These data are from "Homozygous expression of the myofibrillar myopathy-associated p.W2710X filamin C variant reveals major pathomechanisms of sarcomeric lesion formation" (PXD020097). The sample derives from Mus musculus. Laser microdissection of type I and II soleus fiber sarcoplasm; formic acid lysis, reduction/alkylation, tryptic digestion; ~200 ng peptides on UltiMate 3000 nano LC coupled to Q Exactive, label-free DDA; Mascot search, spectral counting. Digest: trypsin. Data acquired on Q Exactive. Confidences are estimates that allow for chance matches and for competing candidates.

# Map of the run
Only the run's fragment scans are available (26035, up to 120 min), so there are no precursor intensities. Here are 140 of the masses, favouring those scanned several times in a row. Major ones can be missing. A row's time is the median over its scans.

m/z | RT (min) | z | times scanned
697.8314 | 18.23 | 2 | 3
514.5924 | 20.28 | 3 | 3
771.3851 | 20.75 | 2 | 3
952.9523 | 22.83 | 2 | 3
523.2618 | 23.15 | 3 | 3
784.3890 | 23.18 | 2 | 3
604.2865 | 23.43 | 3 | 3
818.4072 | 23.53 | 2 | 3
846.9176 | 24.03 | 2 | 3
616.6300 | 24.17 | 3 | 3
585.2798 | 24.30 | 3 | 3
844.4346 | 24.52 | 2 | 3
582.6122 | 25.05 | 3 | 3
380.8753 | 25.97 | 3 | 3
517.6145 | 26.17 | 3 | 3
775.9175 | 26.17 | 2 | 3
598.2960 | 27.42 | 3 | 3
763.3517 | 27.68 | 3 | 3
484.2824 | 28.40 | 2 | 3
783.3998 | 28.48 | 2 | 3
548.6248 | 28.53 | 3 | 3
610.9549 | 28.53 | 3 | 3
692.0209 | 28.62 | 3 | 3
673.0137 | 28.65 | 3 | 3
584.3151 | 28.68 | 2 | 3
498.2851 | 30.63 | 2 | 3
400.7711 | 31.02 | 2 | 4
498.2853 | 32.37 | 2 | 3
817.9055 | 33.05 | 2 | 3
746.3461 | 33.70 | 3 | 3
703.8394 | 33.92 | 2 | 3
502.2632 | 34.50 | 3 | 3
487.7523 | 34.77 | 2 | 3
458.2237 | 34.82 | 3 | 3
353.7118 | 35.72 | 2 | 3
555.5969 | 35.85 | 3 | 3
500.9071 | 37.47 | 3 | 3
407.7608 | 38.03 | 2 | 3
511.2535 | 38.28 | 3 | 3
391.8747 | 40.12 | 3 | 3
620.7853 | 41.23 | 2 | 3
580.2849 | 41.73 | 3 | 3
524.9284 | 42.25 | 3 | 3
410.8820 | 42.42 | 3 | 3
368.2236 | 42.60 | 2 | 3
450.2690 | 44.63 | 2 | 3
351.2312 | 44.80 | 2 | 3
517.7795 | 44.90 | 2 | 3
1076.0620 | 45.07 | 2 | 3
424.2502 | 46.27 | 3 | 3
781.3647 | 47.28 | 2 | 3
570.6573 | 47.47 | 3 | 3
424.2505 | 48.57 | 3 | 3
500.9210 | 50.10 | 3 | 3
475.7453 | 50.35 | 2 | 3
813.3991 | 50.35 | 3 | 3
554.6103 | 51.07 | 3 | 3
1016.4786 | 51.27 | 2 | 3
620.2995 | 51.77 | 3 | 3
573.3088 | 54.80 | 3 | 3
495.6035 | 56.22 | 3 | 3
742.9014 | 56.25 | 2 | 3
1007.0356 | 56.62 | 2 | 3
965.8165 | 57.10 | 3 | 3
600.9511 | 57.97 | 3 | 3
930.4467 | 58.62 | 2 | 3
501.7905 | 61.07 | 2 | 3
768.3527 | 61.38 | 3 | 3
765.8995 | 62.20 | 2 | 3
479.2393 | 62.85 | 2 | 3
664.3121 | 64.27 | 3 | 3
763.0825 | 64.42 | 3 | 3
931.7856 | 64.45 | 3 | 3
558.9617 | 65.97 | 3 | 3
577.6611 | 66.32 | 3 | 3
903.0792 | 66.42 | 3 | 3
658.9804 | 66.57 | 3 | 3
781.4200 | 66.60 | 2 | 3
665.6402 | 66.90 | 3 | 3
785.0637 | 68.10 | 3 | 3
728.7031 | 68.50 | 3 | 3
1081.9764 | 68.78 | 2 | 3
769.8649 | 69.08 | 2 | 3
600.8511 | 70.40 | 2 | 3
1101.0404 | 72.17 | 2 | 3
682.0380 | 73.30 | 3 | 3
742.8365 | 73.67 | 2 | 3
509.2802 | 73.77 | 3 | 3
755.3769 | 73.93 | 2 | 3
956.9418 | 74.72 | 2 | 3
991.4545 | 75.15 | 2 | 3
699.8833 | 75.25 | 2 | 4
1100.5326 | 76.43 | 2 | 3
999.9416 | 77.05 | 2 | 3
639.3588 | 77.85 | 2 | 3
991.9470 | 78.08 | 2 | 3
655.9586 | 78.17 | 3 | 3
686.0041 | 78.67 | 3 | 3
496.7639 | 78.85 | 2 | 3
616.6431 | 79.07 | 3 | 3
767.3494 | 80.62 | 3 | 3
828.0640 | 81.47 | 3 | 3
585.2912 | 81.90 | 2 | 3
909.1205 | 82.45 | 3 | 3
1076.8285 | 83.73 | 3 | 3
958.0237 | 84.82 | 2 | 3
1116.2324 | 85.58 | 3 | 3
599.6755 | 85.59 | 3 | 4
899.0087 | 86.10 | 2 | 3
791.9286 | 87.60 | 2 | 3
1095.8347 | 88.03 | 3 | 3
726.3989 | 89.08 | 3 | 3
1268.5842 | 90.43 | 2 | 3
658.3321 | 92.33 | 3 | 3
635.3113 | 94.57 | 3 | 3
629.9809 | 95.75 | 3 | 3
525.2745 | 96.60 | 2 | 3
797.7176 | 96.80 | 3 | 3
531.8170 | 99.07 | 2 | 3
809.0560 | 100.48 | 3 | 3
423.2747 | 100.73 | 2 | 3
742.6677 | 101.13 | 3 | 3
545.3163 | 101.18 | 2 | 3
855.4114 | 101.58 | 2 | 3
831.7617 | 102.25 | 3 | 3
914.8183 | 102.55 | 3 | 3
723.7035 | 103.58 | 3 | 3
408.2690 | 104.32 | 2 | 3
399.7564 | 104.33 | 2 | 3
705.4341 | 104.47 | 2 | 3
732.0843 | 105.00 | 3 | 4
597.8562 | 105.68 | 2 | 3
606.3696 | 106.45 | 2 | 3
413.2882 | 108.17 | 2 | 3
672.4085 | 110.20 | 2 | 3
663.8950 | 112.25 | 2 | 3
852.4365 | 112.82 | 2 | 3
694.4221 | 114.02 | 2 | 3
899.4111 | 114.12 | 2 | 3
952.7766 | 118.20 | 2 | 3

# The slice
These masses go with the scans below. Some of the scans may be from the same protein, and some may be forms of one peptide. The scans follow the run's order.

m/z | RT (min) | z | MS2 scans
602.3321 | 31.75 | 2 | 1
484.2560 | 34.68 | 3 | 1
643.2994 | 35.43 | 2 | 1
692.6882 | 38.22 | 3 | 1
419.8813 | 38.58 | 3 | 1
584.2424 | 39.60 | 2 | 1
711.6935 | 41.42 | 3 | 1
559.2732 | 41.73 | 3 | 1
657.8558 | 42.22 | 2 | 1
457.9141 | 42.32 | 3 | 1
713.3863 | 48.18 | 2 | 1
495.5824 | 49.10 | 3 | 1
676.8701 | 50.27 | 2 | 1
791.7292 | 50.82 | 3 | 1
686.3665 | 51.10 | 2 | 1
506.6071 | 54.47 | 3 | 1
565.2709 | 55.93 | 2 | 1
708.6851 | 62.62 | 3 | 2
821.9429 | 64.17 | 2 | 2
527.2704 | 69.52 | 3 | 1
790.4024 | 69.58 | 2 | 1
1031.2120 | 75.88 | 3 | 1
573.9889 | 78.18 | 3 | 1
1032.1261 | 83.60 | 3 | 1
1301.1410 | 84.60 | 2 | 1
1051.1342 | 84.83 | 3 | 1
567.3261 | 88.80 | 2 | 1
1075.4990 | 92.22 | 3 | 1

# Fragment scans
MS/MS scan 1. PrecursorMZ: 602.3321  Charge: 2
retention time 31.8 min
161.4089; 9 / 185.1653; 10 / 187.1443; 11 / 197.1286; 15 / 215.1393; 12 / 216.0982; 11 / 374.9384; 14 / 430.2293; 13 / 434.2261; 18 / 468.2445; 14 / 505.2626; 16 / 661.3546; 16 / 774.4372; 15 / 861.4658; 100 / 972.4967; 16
Leading candidate: ITQSLK[Formyl]AEASK
Match confidence: strong, 90%
From: Titin (Ttn, A2ASS6)
Matched peaks: 861.47 (y8), 434.23 (y4), 661.35 (y6), 505.26 (y5), 972.50 (y9-NH3), 774.44 (y7), 197.13 (b2-H2O), 430.23 (b4), 215.14 (b2), 187.14 (a2), 216.10 (internal-QS)

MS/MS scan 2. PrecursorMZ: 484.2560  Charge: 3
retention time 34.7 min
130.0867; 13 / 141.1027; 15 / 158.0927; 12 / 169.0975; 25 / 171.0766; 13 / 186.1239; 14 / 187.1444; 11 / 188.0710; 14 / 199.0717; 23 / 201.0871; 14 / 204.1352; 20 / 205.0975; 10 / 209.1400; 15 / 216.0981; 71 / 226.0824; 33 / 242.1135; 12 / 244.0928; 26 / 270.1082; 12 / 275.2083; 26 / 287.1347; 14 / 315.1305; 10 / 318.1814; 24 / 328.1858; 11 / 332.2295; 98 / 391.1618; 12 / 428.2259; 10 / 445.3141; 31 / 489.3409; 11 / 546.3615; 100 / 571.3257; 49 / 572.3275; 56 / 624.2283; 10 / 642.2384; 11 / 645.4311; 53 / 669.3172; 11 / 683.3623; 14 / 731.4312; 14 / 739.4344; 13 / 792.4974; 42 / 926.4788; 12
Leading candidate: no confident match

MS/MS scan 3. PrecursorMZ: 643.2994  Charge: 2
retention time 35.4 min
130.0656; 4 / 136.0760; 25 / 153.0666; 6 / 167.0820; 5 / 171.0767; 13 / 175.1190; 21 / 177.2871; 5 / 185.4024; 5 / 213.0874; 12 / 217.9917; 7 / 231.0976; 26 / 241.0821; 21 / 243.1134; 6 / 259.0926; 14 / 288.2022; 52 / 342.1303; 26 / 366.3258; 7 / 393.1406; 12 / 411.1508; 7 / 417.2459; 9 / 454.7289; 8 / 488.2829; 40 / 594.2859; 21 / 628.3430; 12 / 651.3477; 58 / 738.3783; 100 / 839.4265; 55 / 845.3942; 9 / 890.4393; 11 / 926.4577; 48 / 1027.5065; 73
Leading candidate: EETSTSYAELR
Match confidence: very strong, 99%
From: Titin (Ttn, A2ASS6)
Matched peaks: 738.38 (y6), 1027.51 (y9), 651.35 (y5), 839.43 (y7), 288.20 (y2), 926.46 (y8), 488.28 (y4), 231.10 (a2), 342.13 (b3-H2O), 136.08 (imm. Y), 241.08 (b2-H2O), 175.12 (y1), 259.09 (b2), 417.25 (y3), 454.73 (y8-H2O^2+)

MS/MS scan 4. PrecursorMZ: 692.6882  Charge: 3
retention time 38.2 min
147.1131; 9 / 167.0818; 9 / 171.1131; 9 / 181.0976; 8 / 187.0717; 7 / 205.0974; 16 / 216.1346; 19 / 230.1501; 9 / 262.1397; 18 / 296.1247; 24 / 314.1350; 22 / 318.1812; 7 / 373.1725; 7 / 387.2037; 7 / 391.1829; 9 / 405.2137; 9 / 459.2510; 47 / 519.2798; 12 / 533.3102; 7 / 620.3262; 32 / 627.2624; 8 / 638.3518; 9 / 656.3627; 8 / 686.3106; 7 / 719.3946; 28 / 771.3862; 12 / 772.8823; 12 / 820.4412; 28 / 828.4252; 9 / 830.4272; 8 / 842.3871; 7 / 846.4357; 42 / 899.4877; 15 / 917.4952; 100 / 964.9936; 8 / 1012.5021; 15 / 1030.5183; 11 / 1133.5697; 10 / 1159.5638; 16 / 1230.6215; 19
Leading candidate: FGLSKPSEPSEPTVTKEDK
Match confidence: very strong, 99%
From: Titin (Ttn, A2ASS6)
Matched peaks: 917.50 (y8), 459.25 (y8^2+), 846.44 (b8), 620.33 (y5), 820.44 (y7), 719.39 (y6), 296.12 (internal-PSE-H2O), 314.14 (internal-PSE), 216.13 (internal-SK), 1230.62 (y11), 262.14 (y2), 1159.56 (b11), 205.10 (b2), 1012.50 (b10-H2O), 899.49 (y8-H2O), 519.28 (y4), 1030.52 (b10), 1133.57 (y10), 171.11 (internal-GL), 147.11 (y1), 230.15 (internal-TK), 405.21 (b4), 391.18 (y3), 828.43 (b8-H2O), 627.26 (internal-PSEPSE), 964.99 (y18^2+), 656.36 (internal-PTVTKE), 533.31 (b5), 318.18 (b3), 373.17 (y3-H2O), 387.20 (b4-H2O)

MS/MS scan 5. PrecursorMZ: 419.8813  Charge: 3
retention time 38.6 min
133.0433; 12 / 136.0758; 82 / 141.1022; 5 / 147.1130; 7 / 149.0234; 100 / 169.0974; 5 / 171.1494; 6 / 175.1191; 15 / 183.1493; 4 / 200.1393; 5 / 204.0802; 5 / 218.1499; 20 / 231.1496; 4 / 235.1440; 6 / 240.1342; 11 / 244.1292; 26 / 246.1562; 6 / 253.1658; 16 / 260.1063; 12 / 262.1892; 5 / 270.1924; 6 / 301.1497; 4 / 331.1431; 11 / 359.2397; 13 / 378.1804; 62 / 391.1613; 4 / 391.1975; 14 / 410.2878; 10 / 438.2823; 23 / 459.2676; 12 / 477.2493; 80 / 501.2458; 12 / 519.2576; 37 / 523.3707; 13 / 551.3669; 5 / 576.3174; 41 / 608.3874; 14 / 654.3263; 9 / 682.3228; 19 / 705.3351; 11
Leading candidate: KDAGFYVVC[Carbamidomethyl]AK
Match confidence: very strong, 99%
From: Titin (Ttn, A2ASS6)
Matched peaks: 136.08 (imm. Y), 477.25 (y4), 378.18 (y3), 576.32 (y5), 519.26 (b5), 244.13 (b2), 218.15 (y2), 682.32 (b6), 391.20 (b7^2+), 501.25 (b5-H2O), 133.04 (imm. C(cam)), 260.11 (internal-VC[Carbamidomethyl]), 331.14 (internal-VC[Carbamidomethyl]A), 654.33 (a6), 147.11 (y1), 200.14 (y2-H2O), 391.16 (internal-DAGF)
Probably co-isolated: LRPALGEC[Carbamidomethyl]LAR (3+), giving 175.12 (y1), 246.16 (y2), 270.19 (b2), 359.24 (y3), 438.28 (b4), 551.37 (b5), 608.39 (b6), 705.34 (y6)

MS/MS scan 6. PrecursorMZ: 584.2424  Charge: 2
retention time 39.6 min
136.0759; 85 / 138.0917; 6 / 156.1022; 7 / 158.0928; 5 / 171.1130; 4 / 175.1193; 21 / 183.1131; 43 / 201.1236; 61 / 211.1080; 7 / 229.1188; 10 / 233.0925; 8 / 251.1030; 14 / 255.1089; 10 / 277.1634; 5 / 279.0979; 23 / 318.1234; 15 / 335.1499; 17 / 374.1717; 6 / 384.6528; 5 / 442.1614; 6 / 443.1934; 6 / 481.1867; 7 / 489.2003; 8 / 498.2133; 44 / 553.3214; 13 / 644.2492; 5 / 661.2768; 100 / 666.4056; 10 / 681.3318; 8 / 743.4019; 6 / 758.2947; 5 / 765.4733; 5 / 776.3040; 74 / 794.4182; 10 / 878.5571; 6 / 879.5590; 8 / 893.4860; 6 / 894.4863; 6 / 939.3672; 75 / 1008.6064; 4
Leading candidate: EVYDYYC[Carbamidomethyl]R
Match confidence: very strong, 99%
From: Titin (Ttn, A2ASS6)
Matched peaks: 661.28 (y4), 136.08 (imm. Y), 939.37 (y6), 776.30 (y5), 201.12 (a2), 498.21 (y3), 279.10 (internal-YD), 175.12 (y1), 335.15 (y2), 318.12 (y2-NH3), 251.10 (internal-YD-CO), 229.12 (b2), 489.20 (b4-H2O), 211.11 (b2-H2O), 481.19 (y3-NH3), 442.16 (internal-YDY), 374.17 (b3-H2O), 644.25 (y4-NH3), 758.29 (y5-H2O), 158.09 (y1-NH3)
Probably co-isolated: TPGAM[Oxidation]EHELVLHQLR (3+), giving 553.32 (y4), 666.41 (y5), 765.47 (y6), 878.56 (y7)

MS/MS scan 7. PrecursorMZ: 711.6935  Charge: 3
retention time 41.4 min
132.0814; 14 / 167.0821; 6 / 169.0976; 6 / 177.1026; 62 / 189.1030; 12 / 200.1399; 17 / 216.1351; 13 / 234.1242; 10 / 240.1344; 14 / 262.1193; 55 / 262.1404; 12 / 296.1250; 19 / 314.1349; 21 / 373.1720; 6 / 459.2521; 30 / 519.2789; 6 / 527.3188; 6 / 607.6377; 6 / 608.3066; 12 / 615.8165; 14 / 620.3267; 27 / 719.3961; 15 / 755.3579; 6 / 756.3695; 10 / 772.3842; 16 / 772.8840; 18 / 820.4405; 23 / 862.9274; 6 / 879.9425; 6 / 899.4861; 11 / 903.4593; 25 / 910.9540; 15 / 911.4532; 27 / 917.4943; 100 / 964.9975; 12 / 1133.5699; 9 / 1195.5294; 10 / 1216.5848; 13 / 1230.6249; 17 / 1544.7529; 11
Against scan 4, this peptide measures about 57.02 Da heavier. The peaks in common include scan 4's y5, y6, y7, y8, y8^2+, y10, y11 and y18^2+. Moved by the same mass: scan 4's b2 to 262.12, b8 to 903.46, b11 to 1216.58.
Leading candidate: [Carbamidomethyl]-FGLSKPSEPSEPTVTKEDK
Match confidence: strong, 90%
From: Titin (Ttn, A2ASS6)
Matched peaks: 917.49 (y8), 177.10 (a1), 262.12 (b2), 459.25 (y8^2+), 620.33 (y5), 903.46 (b8), 820.44 (y7), 314.13 (internal-PSE), 296.13 (internal-PSE-H2O), 772.88 (y14^2+ iso1), 1230.62 (y11), 772.38 (y14^2+), 719.40 (y6), 615.82 (y11^2+), 1216.58 (b11), 216.14 (internal-SK), 262.14 (y2), 965.00 (y18^2+), 899.49 (y8-H2O), 234.12 (a2), 1133.57 (y10), 879.94 (y16^2+), 373.17 (y3-H2O), 527.32 (internal-PTVTK), 519.28 (y4)

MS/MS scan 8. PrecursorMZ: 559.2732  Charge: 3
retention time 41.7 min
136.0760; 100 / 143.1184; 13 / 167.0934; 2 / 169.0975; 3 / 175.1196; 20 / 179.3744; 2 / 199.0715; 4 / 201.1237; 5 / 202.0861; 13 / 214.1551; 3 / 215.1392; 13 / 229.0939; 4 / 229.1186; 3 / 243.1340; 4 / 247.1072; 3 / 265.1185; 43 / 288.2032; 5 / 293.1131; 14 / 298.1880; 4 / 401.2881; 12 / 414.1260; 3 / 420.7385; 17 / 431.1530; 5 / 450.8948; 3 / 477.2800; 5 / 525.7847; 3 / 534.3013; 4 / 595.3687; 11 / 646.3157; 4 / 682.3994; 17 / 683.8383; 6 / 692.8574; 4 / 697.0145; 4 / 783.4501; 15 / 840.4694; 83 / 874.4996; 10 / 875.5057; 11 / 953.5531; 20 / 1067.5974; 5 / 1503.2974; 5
Leading candidate: YEDSNNLGTSH[Carbamidomethyl]LLR
Match confidence: strong, 90%
From: Cytochrome b-c1 complex subunit 2, mitochondrial (Uqcrc2, Q9DB77)
Matched peaks: 136.08 (imm. Y), 840.47 (y7), 265.12 (a2), 175.12 (y1), 953.55 (y8), 682.40 (y5), 420.74 (y7^2+), 783.45 (y6), 293.11 (b2), 401.29 (y3), 595.37 (y4), 683.84 (y12-NH3^2+), 1067.60 (y9), 288.20 (y2), 477.28 (y8^2+), 431.15 (internal-DSNN), 534.30 (y9^2+), 298.19 (y4^2+), 229.09 (internal-NN), 525.78 (y9-NH3^2+)

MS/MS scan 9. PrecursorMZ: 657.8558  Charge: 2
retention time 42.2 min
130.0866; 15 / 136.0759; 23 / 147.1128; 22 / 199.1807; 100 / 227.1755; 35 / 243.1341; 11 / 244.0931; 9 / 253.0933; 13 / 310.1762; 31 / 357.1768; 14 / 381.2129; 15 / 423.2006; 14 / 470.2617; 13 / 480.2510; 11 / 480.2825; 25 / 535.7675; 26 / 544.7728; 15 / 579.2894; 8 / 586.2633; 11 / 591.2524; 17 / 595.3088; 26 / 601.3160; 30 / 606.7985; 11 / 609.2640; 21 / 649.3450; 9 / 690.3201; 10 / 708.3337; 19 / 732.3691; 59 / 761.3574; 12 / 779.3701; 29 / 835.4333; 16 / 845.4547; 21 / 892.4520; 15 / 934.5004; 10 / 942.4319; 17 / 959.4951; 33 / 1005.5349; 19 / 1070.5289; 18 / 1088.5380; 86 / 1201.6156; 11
Leading candidate: IIENLHDVAYK
Match confidence: very strong, 99%
From: Cytochrome b-c1 complex subunit 2, mitochondrial (Uqcrc2, Q9DB77)
Matched peaks: 199.18 (a2), 1088.54 (y9), 732.37 (y6), 227.18 (b2), 959.50 (y8), 310.18 (y2), 601.32 (y10^2+), 595.31 (y5), 535.77 (y9-H2O^2+), 480.28 (y4), 136.08 (imm. Y), 147.11 (y1), 845.45 (y7), 1005.53 (b9), 1070.53 (y9-H2O), 835.43 (b7), 544.77 (y9^2+), 130.09 (y1-NH3), 381.21 (y3), 357.18 (internal-IEN), 423.20 (internal-HDVA), 253.09 (internal-HD), 470.26 (b4), 480.25 (y8^2+), 243.13 (internal-IE), 1201.62 (y10), 934.50 (b8), 244.09 (internal-EN), 649.35 (precursor-NH3^2+)

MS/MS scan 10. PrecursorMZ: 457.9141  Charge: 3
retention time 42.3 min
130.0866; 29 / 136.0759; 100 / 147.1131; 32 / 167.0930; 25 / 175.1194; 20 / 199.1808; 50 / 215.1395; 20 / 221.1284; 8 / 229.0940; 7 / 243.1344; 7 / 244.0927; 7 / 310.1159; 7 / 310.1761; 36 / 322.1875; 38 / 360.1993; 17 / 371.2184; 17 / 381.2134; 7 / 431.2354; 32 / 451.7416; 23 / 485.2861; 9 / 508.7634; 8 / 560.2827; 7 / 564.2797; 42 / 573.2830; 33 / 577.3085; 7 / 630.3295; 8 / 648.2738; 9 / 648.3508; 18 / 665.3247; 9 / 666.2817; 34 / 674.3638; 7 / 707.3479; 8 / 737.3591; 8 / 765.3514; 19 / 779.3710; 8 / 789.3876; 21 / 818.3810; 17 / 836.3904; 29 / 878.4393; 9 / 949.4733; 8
Compared with scan 9, the neutral mass is about 57.02 Da heavier. Recurring here: that scan's y1, y2 and y3. Moved by the same mass, divided by the ion's charge: scan 9's y6 to 789.39, y8^2+ to 508.76, y9^2+ to 573.28.
Leading candidate: IIENLH[Carbamidomethyl]DVAYK
Match confidence: moderate, 65%
Competing matches: IIENLHD[Carbamidomethyl]VAYK (very weak, 5%)
Same sequence; the site is what is uncertain.
From: Cytochrome b-c1 complex subunit 2, mitochondrial (Uqcrc2, Q9DB77), if the peptide is right
Matched peaks for the leading candidate: 136.08 (imm. Y), 199.18 (a2), 564.28 (y9-H2O^2+), 310.18 (y2), 573.28 (y9^2+), 147.11 (y1), 130.09 (y1-NH3), 451.74 (y7^2+), 789.39 (y6), 215.14 (internal-IE-CO), 508.76 (y8^2+), 243.13 (internal-IE), 310.12 (internal-H[Carbamidomethyl]D), 244.09 (internal-EN), 381.21 (y3)

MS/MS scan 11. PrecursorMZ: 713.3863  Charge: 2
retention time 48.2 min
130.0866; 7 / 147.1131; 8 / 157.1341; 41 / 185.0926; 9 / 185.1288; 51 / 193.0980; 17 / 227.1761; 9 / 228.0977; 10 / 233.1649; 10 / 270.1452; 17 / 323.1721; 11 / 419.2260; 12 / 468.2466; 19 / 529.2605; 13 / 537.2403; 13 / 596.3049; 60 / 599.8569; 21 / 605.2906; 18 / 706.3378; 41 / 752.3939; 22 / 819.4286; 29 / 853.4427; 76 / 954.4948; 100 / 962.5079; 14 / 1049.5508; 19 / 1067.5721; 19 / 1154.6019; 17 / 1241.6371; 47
Leading candidate: LASSLTTK[Formyl]GASSFK
Match confidence: strong, 90%
From: Cytochrome b-c1 complex subunit 2, mitochondrial (Uqcrc2, Q9DB77)
Matched peaks: 954.49 (y9), 853.44 (y8), 596.30 (y6), 185.13 (b2), 1241.64 (y12), 157.13 (a2), 752.39 (y7), 1067.57 (y10), 468.25 (y4), 1154.60 (y11), 147.11 (y1), 130.09 (y1-NH3)

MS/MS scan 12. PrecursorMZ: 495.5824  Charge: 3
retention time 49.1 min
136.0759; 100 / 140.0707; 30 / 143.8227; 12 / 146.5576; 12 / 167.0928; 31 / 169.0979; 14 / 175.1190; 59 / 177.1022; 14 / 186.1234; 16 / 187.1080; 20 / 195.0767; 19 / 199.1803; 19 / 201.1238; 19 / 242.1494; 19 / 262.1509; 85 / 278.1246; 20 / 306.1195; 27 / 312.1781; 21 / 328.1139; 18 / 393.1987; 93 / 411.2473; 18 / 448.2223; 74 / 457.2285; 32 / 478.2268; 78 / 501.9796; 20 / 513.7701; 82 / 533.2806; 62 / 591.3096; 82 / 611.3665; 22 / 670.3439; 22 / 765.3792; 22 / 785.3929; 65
Leading candidate: ETDLLQH[Carbamidomethyl]LSESR
Match confidence: moderate, 75%
From: Carnitine O-palmitoyltransferase 1, muscle isoform (Cpt1b, Q924X2), if the peptide is right
Matched peaks: 393.20 (y6^2+), 262.15 (y2), 591.31 (y5), 513.77 (y8^2+), 478.23 (y4), 448.22 (y7-H2O^2+), 785.39 (y6), 175.12 (y1), 457.23 (y7^2+), 242.15 (internal-LQ), 201.12 (internal-LS), 328.11 (b3-H2O)

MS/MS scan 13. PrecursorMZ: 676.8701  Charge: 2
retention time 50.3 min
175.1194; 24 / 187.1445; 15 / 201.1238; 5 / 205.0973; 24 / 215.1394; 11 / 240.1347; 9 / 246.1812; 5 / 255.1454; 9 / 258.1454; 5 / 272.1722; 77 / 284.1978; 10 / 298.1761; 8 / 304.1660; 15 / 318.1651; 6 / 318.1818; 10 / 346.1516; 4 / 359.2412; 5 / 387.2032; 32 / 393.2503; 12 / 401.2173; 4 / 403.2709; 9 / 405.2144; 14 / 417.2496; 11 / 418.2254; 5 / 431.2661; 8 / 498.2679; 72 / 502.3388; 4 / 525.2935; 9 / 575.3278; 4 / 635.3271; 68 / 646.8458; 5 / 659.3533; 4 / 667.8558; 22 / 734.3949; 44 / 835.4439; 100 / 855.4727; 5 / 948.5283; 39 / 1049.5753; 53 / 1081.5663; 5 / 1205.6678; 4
Leading candidate: FGVTITVHPEPR
Match confidence: very strong, 99%
From: Titin (Ttn, A2ASS6)
Matched peaks: 835.44 (y7), 272.17 (y2), 498.27 (y4), 635.33 (y5), 1049.58 (y9), 734.39 (y6), 948.53 (y8), 387.20 (b4-H2O), 205.10 (b2), 175.12 (y1), 187.14 (internal-TI-CO), 304.17 (b3), 405.21 (b4), 215.14 (internal-TI), 255.15 (y2-NH3), 240.13 (internal-GVT-H2O), 525.29 (y9^2+), 201.12 (internal-VT), 418.23 (y7^2+), 855.47 (b8), 1081.57 (b10), 258.15 (internal-GVT), 1205.67 (y11), 401.22 (y3)

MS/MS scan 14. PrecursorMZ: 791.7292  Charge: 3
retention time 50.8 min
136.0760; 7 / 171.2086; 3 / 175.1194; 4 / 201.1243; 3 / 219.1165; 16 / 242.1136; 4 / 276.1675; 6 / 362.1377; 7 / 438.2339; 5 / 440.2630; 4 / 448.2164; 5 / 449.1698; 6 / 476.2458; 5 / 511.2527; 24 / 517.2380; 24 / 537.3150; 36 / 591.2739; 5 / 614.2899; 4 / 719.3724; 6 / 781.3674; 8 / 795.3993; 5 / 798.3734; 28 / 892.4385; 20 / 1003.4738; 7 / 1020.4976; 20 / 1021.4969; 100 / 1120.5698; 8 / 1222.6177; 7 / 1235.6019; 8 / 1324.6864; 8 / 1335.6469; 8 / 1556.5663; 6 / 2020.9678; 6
Leading candidate: RSDSAPPSPVSATVPEEEPPAPR
Match confidence: strong, 90%
From: Junctophilin-2 (Jph2, Q9ET78)
Matched peaks: 1021.50 (y9), 537.32 (y5), 798.37 (b8), 511.25 (y9^2+), 517.24 (b5), 1235.60 (b13-H2O), 1335.65 (b14-NH3), 1120.57 (y10), 448.22 (b9^2+), 795.40 (y7), 614.29 (b6), 440.26 (y4), 175.12 (y1), 201.12 (internal-TV)
Probably co-isolated: M[Oxidation]VDSLQTSLDAETR (2+), giving 276.17 (y2), 362.14 (b3), 449.17 (b4), 476.25 (y4), 591.27 (y5), 892.44 (y8), 1020.50 (y9)

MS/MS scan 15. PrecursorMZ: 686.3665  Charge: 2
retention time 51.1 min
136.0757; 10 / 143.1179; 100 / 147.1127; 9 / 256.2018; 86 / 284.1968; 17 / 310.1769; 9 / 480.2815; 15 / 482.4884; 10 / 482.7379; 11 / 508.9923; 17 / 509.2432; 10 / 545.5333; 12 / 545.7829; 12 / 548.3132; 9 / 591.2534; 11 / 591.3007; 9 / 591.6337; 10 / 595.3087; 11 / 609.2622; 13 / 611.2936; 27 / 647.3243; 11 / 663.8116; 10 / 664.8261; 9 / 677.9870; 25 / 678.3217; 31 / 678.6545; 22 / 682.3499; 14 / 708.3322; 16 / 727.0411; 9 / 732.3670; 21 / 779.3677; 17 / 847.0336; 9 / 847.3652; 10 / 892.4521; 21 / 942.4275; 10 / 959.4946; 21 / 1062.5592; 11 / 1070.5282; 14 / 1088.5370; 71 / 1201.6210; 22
Compared with scan 9, the neutral mass is about 57.02 Da heavier. Recurring here: that scan's y1, y2, y4, y5, y6, y8, y9 and y10. Shifted by that mass: that scan's b2 to 284.20, b7 to 892.45, b9 to 1062.56.
Leading candidate: [Carbamidomethyl]-IIENLHDVAYK
Match confidence: moderate, 75%
From: Cytochrome b-c1 complex subunit 2, mitochondrial (Uqcrc2, Q9DB77), if the peptide is right
Matched peaks: 143.12 (a1), 256.20 (a2), 1088.54 (y9), 1201.62 (y10), 892.45 (b7), 732.37 (y6), 959.49 (y8), 284.20 (b2), 480.28 (y4), 1070.53 (y9-H2O), 1062.56 (b9), 595.31 (y5), 136.08 (imm. Y), 147.11 (y1), 310.18 (y2)

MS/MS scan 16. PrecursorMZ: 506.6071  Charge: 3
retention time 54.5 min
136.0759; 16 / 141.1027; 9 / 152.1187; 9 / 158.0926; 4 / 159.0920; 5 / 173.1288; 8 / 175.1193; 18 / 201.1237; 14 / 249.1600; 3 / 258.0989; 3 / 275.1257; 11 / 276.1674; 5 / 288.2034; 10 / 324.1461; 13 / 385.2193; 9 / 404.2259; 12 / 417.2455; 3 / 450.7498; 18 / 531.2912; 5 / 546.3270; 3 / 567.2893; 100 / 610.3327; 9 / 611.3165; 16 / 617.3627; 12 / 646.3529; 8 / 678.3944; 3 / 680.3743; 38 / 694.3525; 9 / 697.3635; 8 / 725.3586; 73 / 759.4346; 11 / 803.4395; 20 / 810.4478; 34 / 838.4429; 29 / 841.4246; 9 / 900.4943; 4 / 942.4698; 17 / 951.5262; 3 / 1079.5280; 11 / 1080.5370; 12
Leading candidate: DIRPENIIYQTR
Match confidence: very strong, 99%
From: Titin (Ttn, A2ASS6)
Matched peaks: 567.29 (y4), 725.36 (b6), 680.37 (y5), 810.45 (a7), 838.44 (b7), 175.12 (y1), 136.08 (imm. Y), 611.32 (b5), 201.12 (a2), 404.23 (y3), 385.22 (b3), 697.36 (a6), 276.17 (y2), 158.09 (y1-NH3), 951.53 (b8)

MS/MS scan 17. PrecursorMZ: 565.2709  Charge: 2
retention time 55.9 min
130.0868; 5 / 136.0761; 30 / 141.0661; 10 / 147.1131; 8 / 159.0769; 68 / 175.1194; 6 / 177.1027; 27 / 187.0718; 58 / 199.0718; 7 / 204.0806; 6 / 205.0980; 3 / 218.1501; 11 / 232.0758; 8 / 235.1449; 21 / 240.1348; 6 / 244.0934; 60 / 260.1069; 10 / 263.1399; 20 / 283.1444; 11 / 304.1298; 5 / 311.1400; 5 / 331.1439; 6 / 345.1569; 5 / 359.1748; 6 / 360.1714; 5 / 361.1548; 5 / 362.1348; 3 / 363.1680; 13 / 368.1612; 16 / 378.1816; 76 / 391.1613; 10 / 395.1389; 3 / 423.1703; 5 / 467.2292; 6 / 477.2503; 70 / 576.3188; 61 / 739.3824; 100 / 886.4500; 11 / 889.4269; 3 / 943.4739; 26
Against scan 5, the neutral mass is about 128.09 Da lighter. The peaks in common include that scan's y1, y2, y3, y4 and y5. Shifted by that mass: that scan's b5 to 391.16 (b4 here).
Leading candidate: DAGFYVVC[Carbamidomethyl]AK
Match confidence: very strong, 99%
From: Titin (Ttn, A2ASS6)
Matched peaks: 739.38 (y6), 378.18 (y3), 477.25 (y4), 159.08 (a2), 576.32 (y5), 244.09 (b3), 187.07 (b2), 136.08 (imm. Y), 177.10 (internal-GF-CO), 943.47 (y8), 235.14 (internal-YV-CO), 263.14 (internal-YV), 368.16 (internal-GFY), 363.17 (a4), 886.45 (y7), 218.15 (y2), 283.14 (internal-FY-CO), 260.11 (internal-VC[Carbamidomethyl]), 391.16 (b4), 232.08 (internal-C[Carbamidomethyl]A), 147.11 (y1), 467.23 (internal-GFYV), 331.14 (internal-VC[Carbamidomethyl]A), 359.17 (internal-VVC[Carbamidomethyl]), 204.08 (internal-C[Carbamidomethyl]A-CO), 311.14 (internal-FY), 360.17 (y3-H2O), 361.15 (y3-NH3), 130.09 (y1-NH3), 205.10 (internal-GF)

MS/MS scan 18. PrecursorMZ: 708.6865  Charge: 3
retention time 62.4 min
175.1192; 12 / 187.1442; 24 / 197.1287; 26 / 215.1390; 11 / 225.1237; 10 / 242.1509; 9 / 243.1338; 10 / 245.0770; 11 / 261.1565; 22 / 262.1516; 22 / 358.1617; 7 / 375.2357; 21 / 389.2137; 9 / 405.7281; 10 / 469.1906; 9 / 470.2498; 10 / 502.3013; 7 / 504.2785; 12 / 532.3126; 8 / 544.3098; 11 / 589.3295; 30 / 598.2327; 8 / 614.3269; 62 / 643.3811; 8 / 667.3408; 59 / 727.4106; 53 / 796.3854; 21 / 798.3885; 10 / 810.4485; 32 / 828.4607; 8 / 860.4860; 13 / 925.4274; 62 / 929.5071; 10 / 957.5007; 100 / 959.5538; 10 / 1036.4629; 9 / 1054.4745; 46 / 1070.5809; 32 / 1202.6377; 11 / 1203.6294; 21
Leading candidate: RQVTEITEIEEEYEISR
Match confidence: very strong, 99%
From: Titin (Ttn, A2ASS6)
Matched peaks: 957.50 (b8), 925.43 (y7), 614.33 (b5), 667.34 (y5), 727.41 (b6), 1054.47 (y8), 810.45 (b7-H2O), 1070.58 (b9), 197.13 (internal-IT-H2O), 187.14 (internal-IT-CO), 262.15 (y2), 796.39 (y6), 375.24 (y3), 175.12 (y1), 504.28 (y4), 215.14 (internal-IT), 243.13 (internal-EI), 225.12 (internal-EI-H2O), 405.73 (b7-H2O^2+), 929.51 (a8), 470.25 (b8-H2O^2+), 1036.46 (y8-H2O), 828.46 (b7)

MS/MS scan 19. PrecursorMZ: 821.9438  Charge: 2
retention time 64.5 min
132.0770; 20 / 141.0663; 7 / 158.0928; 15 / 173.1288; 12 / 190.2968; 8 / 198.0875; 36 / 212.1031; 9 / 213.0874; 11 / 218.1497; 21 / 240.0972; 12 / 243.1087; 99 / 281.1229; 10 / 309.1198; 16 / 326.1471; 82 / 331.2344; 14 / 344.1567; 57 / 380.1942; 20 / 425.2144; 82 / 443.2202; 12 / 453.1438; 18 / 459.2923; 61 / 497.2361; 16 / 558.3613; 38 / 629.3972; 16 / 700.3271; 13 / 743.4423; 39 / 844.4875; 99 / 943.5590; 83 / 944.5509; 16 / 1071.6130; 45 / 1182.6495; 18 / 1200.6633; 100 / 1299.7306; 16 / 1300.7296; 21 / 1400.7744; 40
Leading candidate: no peptide assigned

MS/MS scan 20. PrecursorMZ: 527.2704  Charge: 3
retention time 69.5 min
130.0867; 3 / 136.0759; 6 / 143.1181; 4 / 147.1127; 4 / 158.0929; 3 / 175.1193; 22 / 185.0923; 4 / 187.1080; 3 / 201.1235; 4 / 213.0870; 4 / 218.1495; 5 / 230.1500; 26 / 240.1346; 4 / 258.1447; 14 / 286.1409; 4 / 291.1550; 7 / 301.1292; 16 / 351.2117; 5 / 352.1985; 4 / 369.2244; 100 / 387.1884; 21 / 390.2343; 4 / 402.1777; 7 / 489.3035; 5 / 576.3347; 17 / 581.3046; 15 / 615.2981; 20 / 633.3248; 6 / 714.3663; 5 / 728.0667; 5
Leading candidate: [Carbamidomethyl]-TVELDVADVPDPPR
Match confidence: moderate, 70%
From: Titin (Ttn, A2ASS6), if the peptide is right
Matched peaks: 369.22 (y3), 230.15 (a2), 175.12 (y1), 387.19 (b3), 615.30 (b5), 581.30 (y5), 258.14 (b2), 291.16 (y5^2+), 714.37 (b6), 351.21 (y3-H2O), 352.20 (y3-NH3), 185.09 (internal-PD-CO), 213.09 (internal-PD), 286.14 (internal-DVA), 240.13 (b2-H2O), 158.09 (y1-NH3)

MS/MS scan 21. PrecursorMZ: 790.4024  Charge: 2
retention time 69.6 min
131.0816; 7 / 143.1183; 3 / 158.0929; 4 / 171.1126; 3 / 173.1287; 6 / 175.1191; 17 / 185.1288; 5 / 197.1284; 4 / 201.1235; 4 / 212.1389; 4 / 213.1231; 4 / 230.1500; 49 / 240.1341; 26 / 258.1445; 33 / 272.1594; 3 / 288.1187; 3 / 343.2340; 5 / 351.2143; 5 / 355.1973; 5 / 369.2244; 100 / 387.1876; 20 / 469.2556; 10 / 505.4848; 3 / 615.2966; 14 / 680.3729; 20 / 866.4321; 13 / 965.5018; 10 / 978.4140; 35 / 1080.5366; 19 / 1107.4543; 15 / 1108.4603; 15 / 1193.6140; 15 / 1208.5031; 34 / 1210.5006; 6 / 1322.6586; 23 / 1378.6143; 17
Leading candidate: [Carbamidomethyl]-TVELDVADVPDPPR
Match confidence: moderate, 70%
From: Titin (Ttn, A2ASS6), if the peptide is right
Matched peaks: 369.22 (y3), 230.15 (a2), 258.14 (b2), 240.13 (b2-H2O), 1322.66 (y12), 387.19 (b3), 680.37 (y6), 1080.54 (y10), 175.12 (y1), 1193.61 (y11), 615.30 (b5), 866.43 (y8), 965.50 (y9), 131.08 (a1), 351.21 (y3-H2O), 197.13 (internal-VP), 158.09 (y1-NH3), 171.11 (internal-VA), 143.12 (internal-VA-CO)

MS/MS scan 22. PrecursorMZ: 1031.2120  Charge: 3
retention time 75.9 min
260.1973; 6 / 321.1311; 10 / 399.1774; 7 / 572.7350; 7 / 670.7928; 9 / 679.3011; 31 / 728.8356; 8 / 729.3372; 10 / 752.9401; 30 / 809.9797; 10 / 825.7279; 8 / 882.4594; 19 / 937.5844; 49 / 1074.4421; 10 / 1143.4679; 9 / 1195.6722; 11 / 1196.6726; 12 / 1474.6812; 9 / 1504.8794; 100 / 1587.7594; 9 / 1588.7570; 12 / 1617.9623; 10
Leading candidate: NFHGQC[Carbamidomethyl]SATASLTVLPLVEEPPREVVLK
Match confidence: strong, 90%
From: Titin (Ttn, A2ASS6)
Matched peaks: 1504.88 (y13), 937.58 (y8), 679.30 (b13-H2O^2+), 752.94 (y13^2+), 1196.67 (y10 iso1), 1588.76 (b15 iso1), 1195.67 (y10), 729.34 (b14-NH3^2+), 1074.44 (b10), 1617.96 (y14), 1587.76 (b15), 1143.47 (b11-H2O), 1474.68 (b14), 728.84 (b14-H2O^2+), 572.74 (b11-NH3^2+), 399.18 (b3), 260.20 (y2)

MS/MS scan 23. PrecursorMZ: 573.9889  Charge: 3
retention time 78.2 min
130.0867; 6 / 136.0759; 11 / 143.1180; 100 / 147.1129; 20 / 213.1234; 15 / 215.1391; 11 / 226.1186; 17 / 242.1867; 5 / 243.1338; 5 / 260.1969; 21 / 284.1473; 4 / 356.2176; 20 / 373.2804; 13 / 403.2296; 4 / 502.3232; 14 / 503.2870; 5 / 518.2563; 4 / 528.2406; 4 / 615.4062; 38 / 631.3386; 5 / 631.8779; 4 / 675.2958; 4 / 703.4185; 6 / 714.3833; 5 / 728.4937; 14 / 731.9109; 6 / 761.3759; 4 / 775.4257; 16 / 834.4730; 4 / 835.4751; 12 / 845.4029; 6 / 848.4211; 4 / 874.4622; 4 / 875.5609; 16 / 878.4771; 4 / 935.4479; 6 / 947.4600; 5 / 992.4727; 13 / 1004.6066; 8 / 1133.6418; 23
Leading candidate: [Carbamidomethyl]-LSSNKEEFILEILK
Match confidence: strong, 90%
From: Titin (Ttn, A2ASS6)
Matched peaks: 143.12 (a1), 615.41 (y5), 1133.64 (y9), 260.20 (y2), 356.22 (internal-ILE), 147.11 (y1), 775.43 (y13^2+), 875.56 (y7), 728.49 (y6), 502.32 (y4), 373.28 (y3), 992.47 (b8), 215.14 (internal-LE-CO), 1004.61 (y8), 130.09 (y1-NH3), 731.91 (y12^2+), 845.40 (b7), 243.13 (internal-LE), 242.19 (y2-H2O), 503.29 (internal-EFIL)

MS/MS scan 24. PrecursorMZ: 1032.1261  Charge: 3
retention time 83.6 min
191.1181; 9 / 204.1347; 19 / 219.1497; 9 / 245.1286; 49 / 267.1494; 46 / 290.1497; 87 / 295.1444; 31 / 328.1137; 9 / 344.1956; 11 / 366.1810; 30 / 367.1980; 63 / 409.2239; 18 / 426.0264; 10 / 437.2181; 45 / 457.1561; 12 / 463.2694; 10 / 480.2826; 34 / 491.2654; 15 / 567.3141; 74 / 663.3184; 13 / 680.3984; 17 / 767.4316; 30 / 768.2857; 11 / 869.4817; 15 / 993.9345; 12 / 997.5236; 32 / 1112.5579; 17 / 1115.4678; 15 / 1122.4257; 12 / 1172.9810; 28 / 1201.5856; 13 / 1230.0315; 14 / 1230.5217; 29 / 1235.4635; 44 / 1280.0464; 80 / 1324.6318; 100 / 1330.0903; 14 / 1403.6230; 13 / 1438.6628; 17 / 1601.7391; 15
Leading candidate: AAFFVTLDEDSHC[Carbamidomethyl]YNPDDETSLSLYGK
Match confidence: very strong, 99%
From: Carnitine O-palmitoyltransferase 1, muscle isoform (Cpt1b, Q924X2)
Matched peaks: 1324.63 (y12), 290.15 (b3), 1280.05 (y22^2+), 567.31 (y5), 367.20 (y3), 267.15 (internal-FF-CO), 437.22 (b4), 480.28 (y4), 997.52 (y9), 295.14 (internal-FF), 366.18 (internal-AFF), 767.43 (y7), 1172.98 (y20^2+), 204.13 (y2), 409.22 (a4), 680.40 (y6), 1438.66 (y13), 1112.56 (y10), 1115.47 (y19^2+), 1601.74 (y14), 457.16 (internal-PDDE), 328.11 (internal-PDD)

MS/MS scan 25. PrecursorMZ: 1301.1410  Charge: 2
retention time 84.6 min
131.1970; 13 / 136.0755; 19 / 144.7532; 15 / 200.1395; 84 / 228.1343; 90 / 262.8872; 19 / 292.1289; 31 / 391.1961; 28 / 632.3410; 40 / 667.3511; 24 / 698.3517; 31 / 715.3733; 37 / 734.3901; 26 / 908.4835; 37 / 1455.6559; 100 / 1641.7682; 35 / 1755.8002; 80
Leading candidate: [Carbamidomethyl]-GLYQLTINSVTTDDDAEYTVVAR
Match confidence: weak, 40%
From: Titin (Ttn, A2ASS6), if the peptide is right
Matched peaks: 1455.66 (y13), 228.13 (b2), 200.14 (a2), 1755.80 (y16), 632.34 (b5), 715.37 (b6-H2O), 908.48 (y8), 1641.77 (y15), 292.13 (internal-YQ), 391.20 (b3), 136.08 (imm. Y)

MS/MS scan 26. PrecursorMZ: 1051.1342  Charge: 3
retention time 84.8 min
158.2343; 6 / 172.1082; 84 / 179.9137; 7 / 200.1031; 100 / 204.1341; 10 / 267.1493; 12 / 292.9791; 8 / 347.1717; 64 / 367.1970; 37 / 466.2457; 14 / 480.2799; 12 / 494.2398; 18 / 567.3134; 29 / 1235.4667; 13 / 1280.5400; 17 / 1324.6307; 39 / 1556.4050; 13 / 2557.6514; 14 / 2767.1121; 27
Leading candidate: [Carbamidomethyl]-AAFFVTLDEDSHC[Carbamidomethyl]YNPDDETSLSLYGK
Match confidence: weak, 40%
From: Carnitine O-palmitoyltransferase 1, muscle isoform (Cpt1b, Q924X2), if the peptide is right
Matched peaks: 200.10 (b2), 172.11 (a2), 347.17 (b3), 1324.63 (y12), 367.20 (y3), 567.31 (y5), 494.24 (b4), 466.25 (a4), 480.28 (y4), 204.13 (y2)

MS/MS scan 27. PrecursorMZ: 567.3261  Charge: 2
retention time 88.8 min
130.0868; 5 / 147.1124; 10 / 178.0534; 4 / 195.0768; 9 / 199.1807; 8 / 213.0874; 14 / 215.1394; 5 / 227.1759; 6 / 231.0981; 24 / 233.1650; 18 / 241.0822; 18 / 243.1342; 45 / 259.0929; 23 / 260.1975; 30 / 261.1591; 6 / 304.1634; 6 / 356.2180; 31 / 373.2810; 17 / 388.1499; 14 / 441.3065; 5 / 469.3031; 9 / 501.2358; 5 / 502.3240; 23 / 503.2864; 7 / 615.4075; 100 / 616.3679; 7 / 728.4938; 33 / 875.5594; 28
Against scan 23, this peptide measures about 586.31 Da lighter. The peaks in common include that scan's y1, y2, y3, y4, y5, y6 and y7. Moved by the same mass: scan 23's b7 to 259.09 (b2 here).
Leading candidate: EEFILEILK
Match confidence: very strong, 99%
From: Titin (Ttn, A2ASS6)
Matched peaks: 615.41 (y5), 243.13 (internal-LE), 728.49 (y6), 356.22 (internal-ILE), 260.20 (y2), 875.56 (y7), 231.10 (a2), 502.32 (y4), 259.09 (b2), 233.17 (internal-FI-CO), 241.08 (b2-H2O), 373.28 (y3), 388.15 (b3-H2O), 147.11 (y1), 469.30 (internal-ILEI), 199.18 (internal-IL-CO), 503.29 (internal-EFIL), 227.18 (internal-IL), 261.16 (internal-FI), 501.24 (b4-H2O), 215.14 (internal-LE-CO), 130.09 (y1-NH3)

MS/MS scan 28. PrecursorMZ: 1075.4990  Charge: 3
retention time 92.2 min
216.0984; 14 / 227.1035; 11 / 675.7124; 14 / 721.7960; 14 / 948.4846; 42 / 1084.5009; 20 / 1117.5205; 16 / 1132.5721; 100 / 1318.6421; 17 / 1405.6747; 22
Leading candidate: SQNINEGQNVLFSC[Carbamidomethyl]EVSGEPSPEIEWFK
Match confidence: weak, 60%
From: Titin (Ttn, A2ASS6), if the peptide is right
Matched peaks: 1132.57 (y9), 948.48 (y7), 1405.67 (y12), 1084.50 (b10), 1318.64 (y11), 216.10 (b2), 227.10 (internal-EP)

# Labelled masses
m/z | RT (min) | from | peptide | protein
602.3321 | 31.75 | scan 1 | ITQSLK[Formyl]AEASK | Ttn
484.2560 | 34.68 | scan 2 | not assigned | -
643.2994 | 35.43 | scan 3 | EETSTSYAELR | Ttn
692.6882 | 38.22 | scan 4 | FGLSKPSEPSEPTVTKEDK | Ttn
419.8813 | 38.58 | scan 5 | KDAGFYVVC[Carbamidomethyl]AK | Ttn
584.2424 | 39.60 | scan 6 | EVYDYYC[Carbamidomethyl]R | Ttn
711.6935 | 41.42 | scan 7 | [Carbamidomethyl]-FGLSKPSEPSEPTVTKEDK | Ttn
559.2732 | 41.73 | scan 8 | YEDSNNLGTSH[Carbamidomethyl]LLR | Uqcrc2
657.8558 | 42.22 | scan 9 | IIENLHDVAYK | Uqcrc2
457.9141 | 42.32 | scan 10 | IIENLH[Carbamidomethyl]DVAYK (uncertain) | Uqcrc2, if the peptide is right
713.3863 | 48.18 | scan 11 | LASSLTTK[Formyl]GASSFK | Uqcrc2
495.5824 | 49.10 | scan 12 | ETDLLQH[Carbamidomethyl]LSESR (uncertain) | Cpt1b, if the peptide is right
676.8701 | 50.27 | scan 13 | FGVTITVHPEPR | Ttn
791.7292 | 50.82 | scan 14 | RSDSAPPSPVSATVPEEEPPAPR | Jph2
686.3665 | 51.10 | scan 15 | [Carbamidomethyl]-IIENLHDVAYK (uncertain) | Uqcrc2, if the peptide is right
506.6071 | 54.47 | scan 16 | DIRPENIIYQTR | Ttn
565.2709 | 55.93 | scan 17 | DAGFYVVC[Carbamidomethyl]AK | Ttn
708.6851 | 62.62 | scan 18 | RQVTEITEIEEEYEISR | Ttn
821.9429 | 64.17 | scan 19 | not assigned | -
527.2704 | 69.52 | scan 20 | [Carbamidomethyl]-TVELDVADVPDPPR (uncertain) | Ttn, if the peptide is right
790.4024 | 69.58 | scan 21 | [Carbamidomethyl]-TVELDVADVPDPPR (uncertain) | Ttn, if the peptide is right
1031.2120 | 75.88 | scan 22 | NFHGQC[Carbamidomethyl]SATASLTVLPLVEEPPREVVLK | Ttn
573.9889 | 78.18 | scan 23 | [Carbamidomethyl]-LSSNKEEFILEILK | Ttn
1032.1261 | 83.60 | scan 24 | AAFFVTLDEDSHC[Carbamidomethyl]YNPDDETSLSLYGK | Cpt1b
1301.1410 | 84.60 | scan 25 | [Carbamidomethyl]-GLYQLTINSVTTDDDAEYTVVAR (only a guess) | Ttn, if the peptide is right
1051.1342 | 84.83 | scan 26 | [Carbamidomethyl]-AAFFVTLDEDSHC[Carbamidomethyl]YNPDDETSLSLYGK (only a guess) | Cpt1b, if the peptide is right
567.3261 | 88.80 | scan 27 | EEFILEILK | Ttn
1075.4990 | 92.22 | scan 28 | SQNINEGQNVLFSC[Carbamidomethyl]EVSGEPSPEIEWFK (uncertain) | Ttn, if the peptide is right

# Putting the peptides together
- Scans 1, 3, 4, 5, 6, 7, 13, 16, 17, 18, 22, 23 and 27: 12 peptides of Titin (Ttn, A2ASS6). These scans cover residues 32883-32893, 32989-33007, 33160-33171, 33452-33459, 33497-33508, 33958-33968, 34028-34044, 34509-34519, 34689-34702 and 34999-35026 of its 35213 residues. Scans 20, 21, 25 and 28 may belong here too.
- Scans 8, 9 and 11: 3 peptides of Cytochrome b-c1 complex subunit 2, mitochondrial (Uqcrc2, Q9DB77). These scans cover residues 71-98 and 173-183 of its 453 residues. Scans 10 and 15 may belong here too.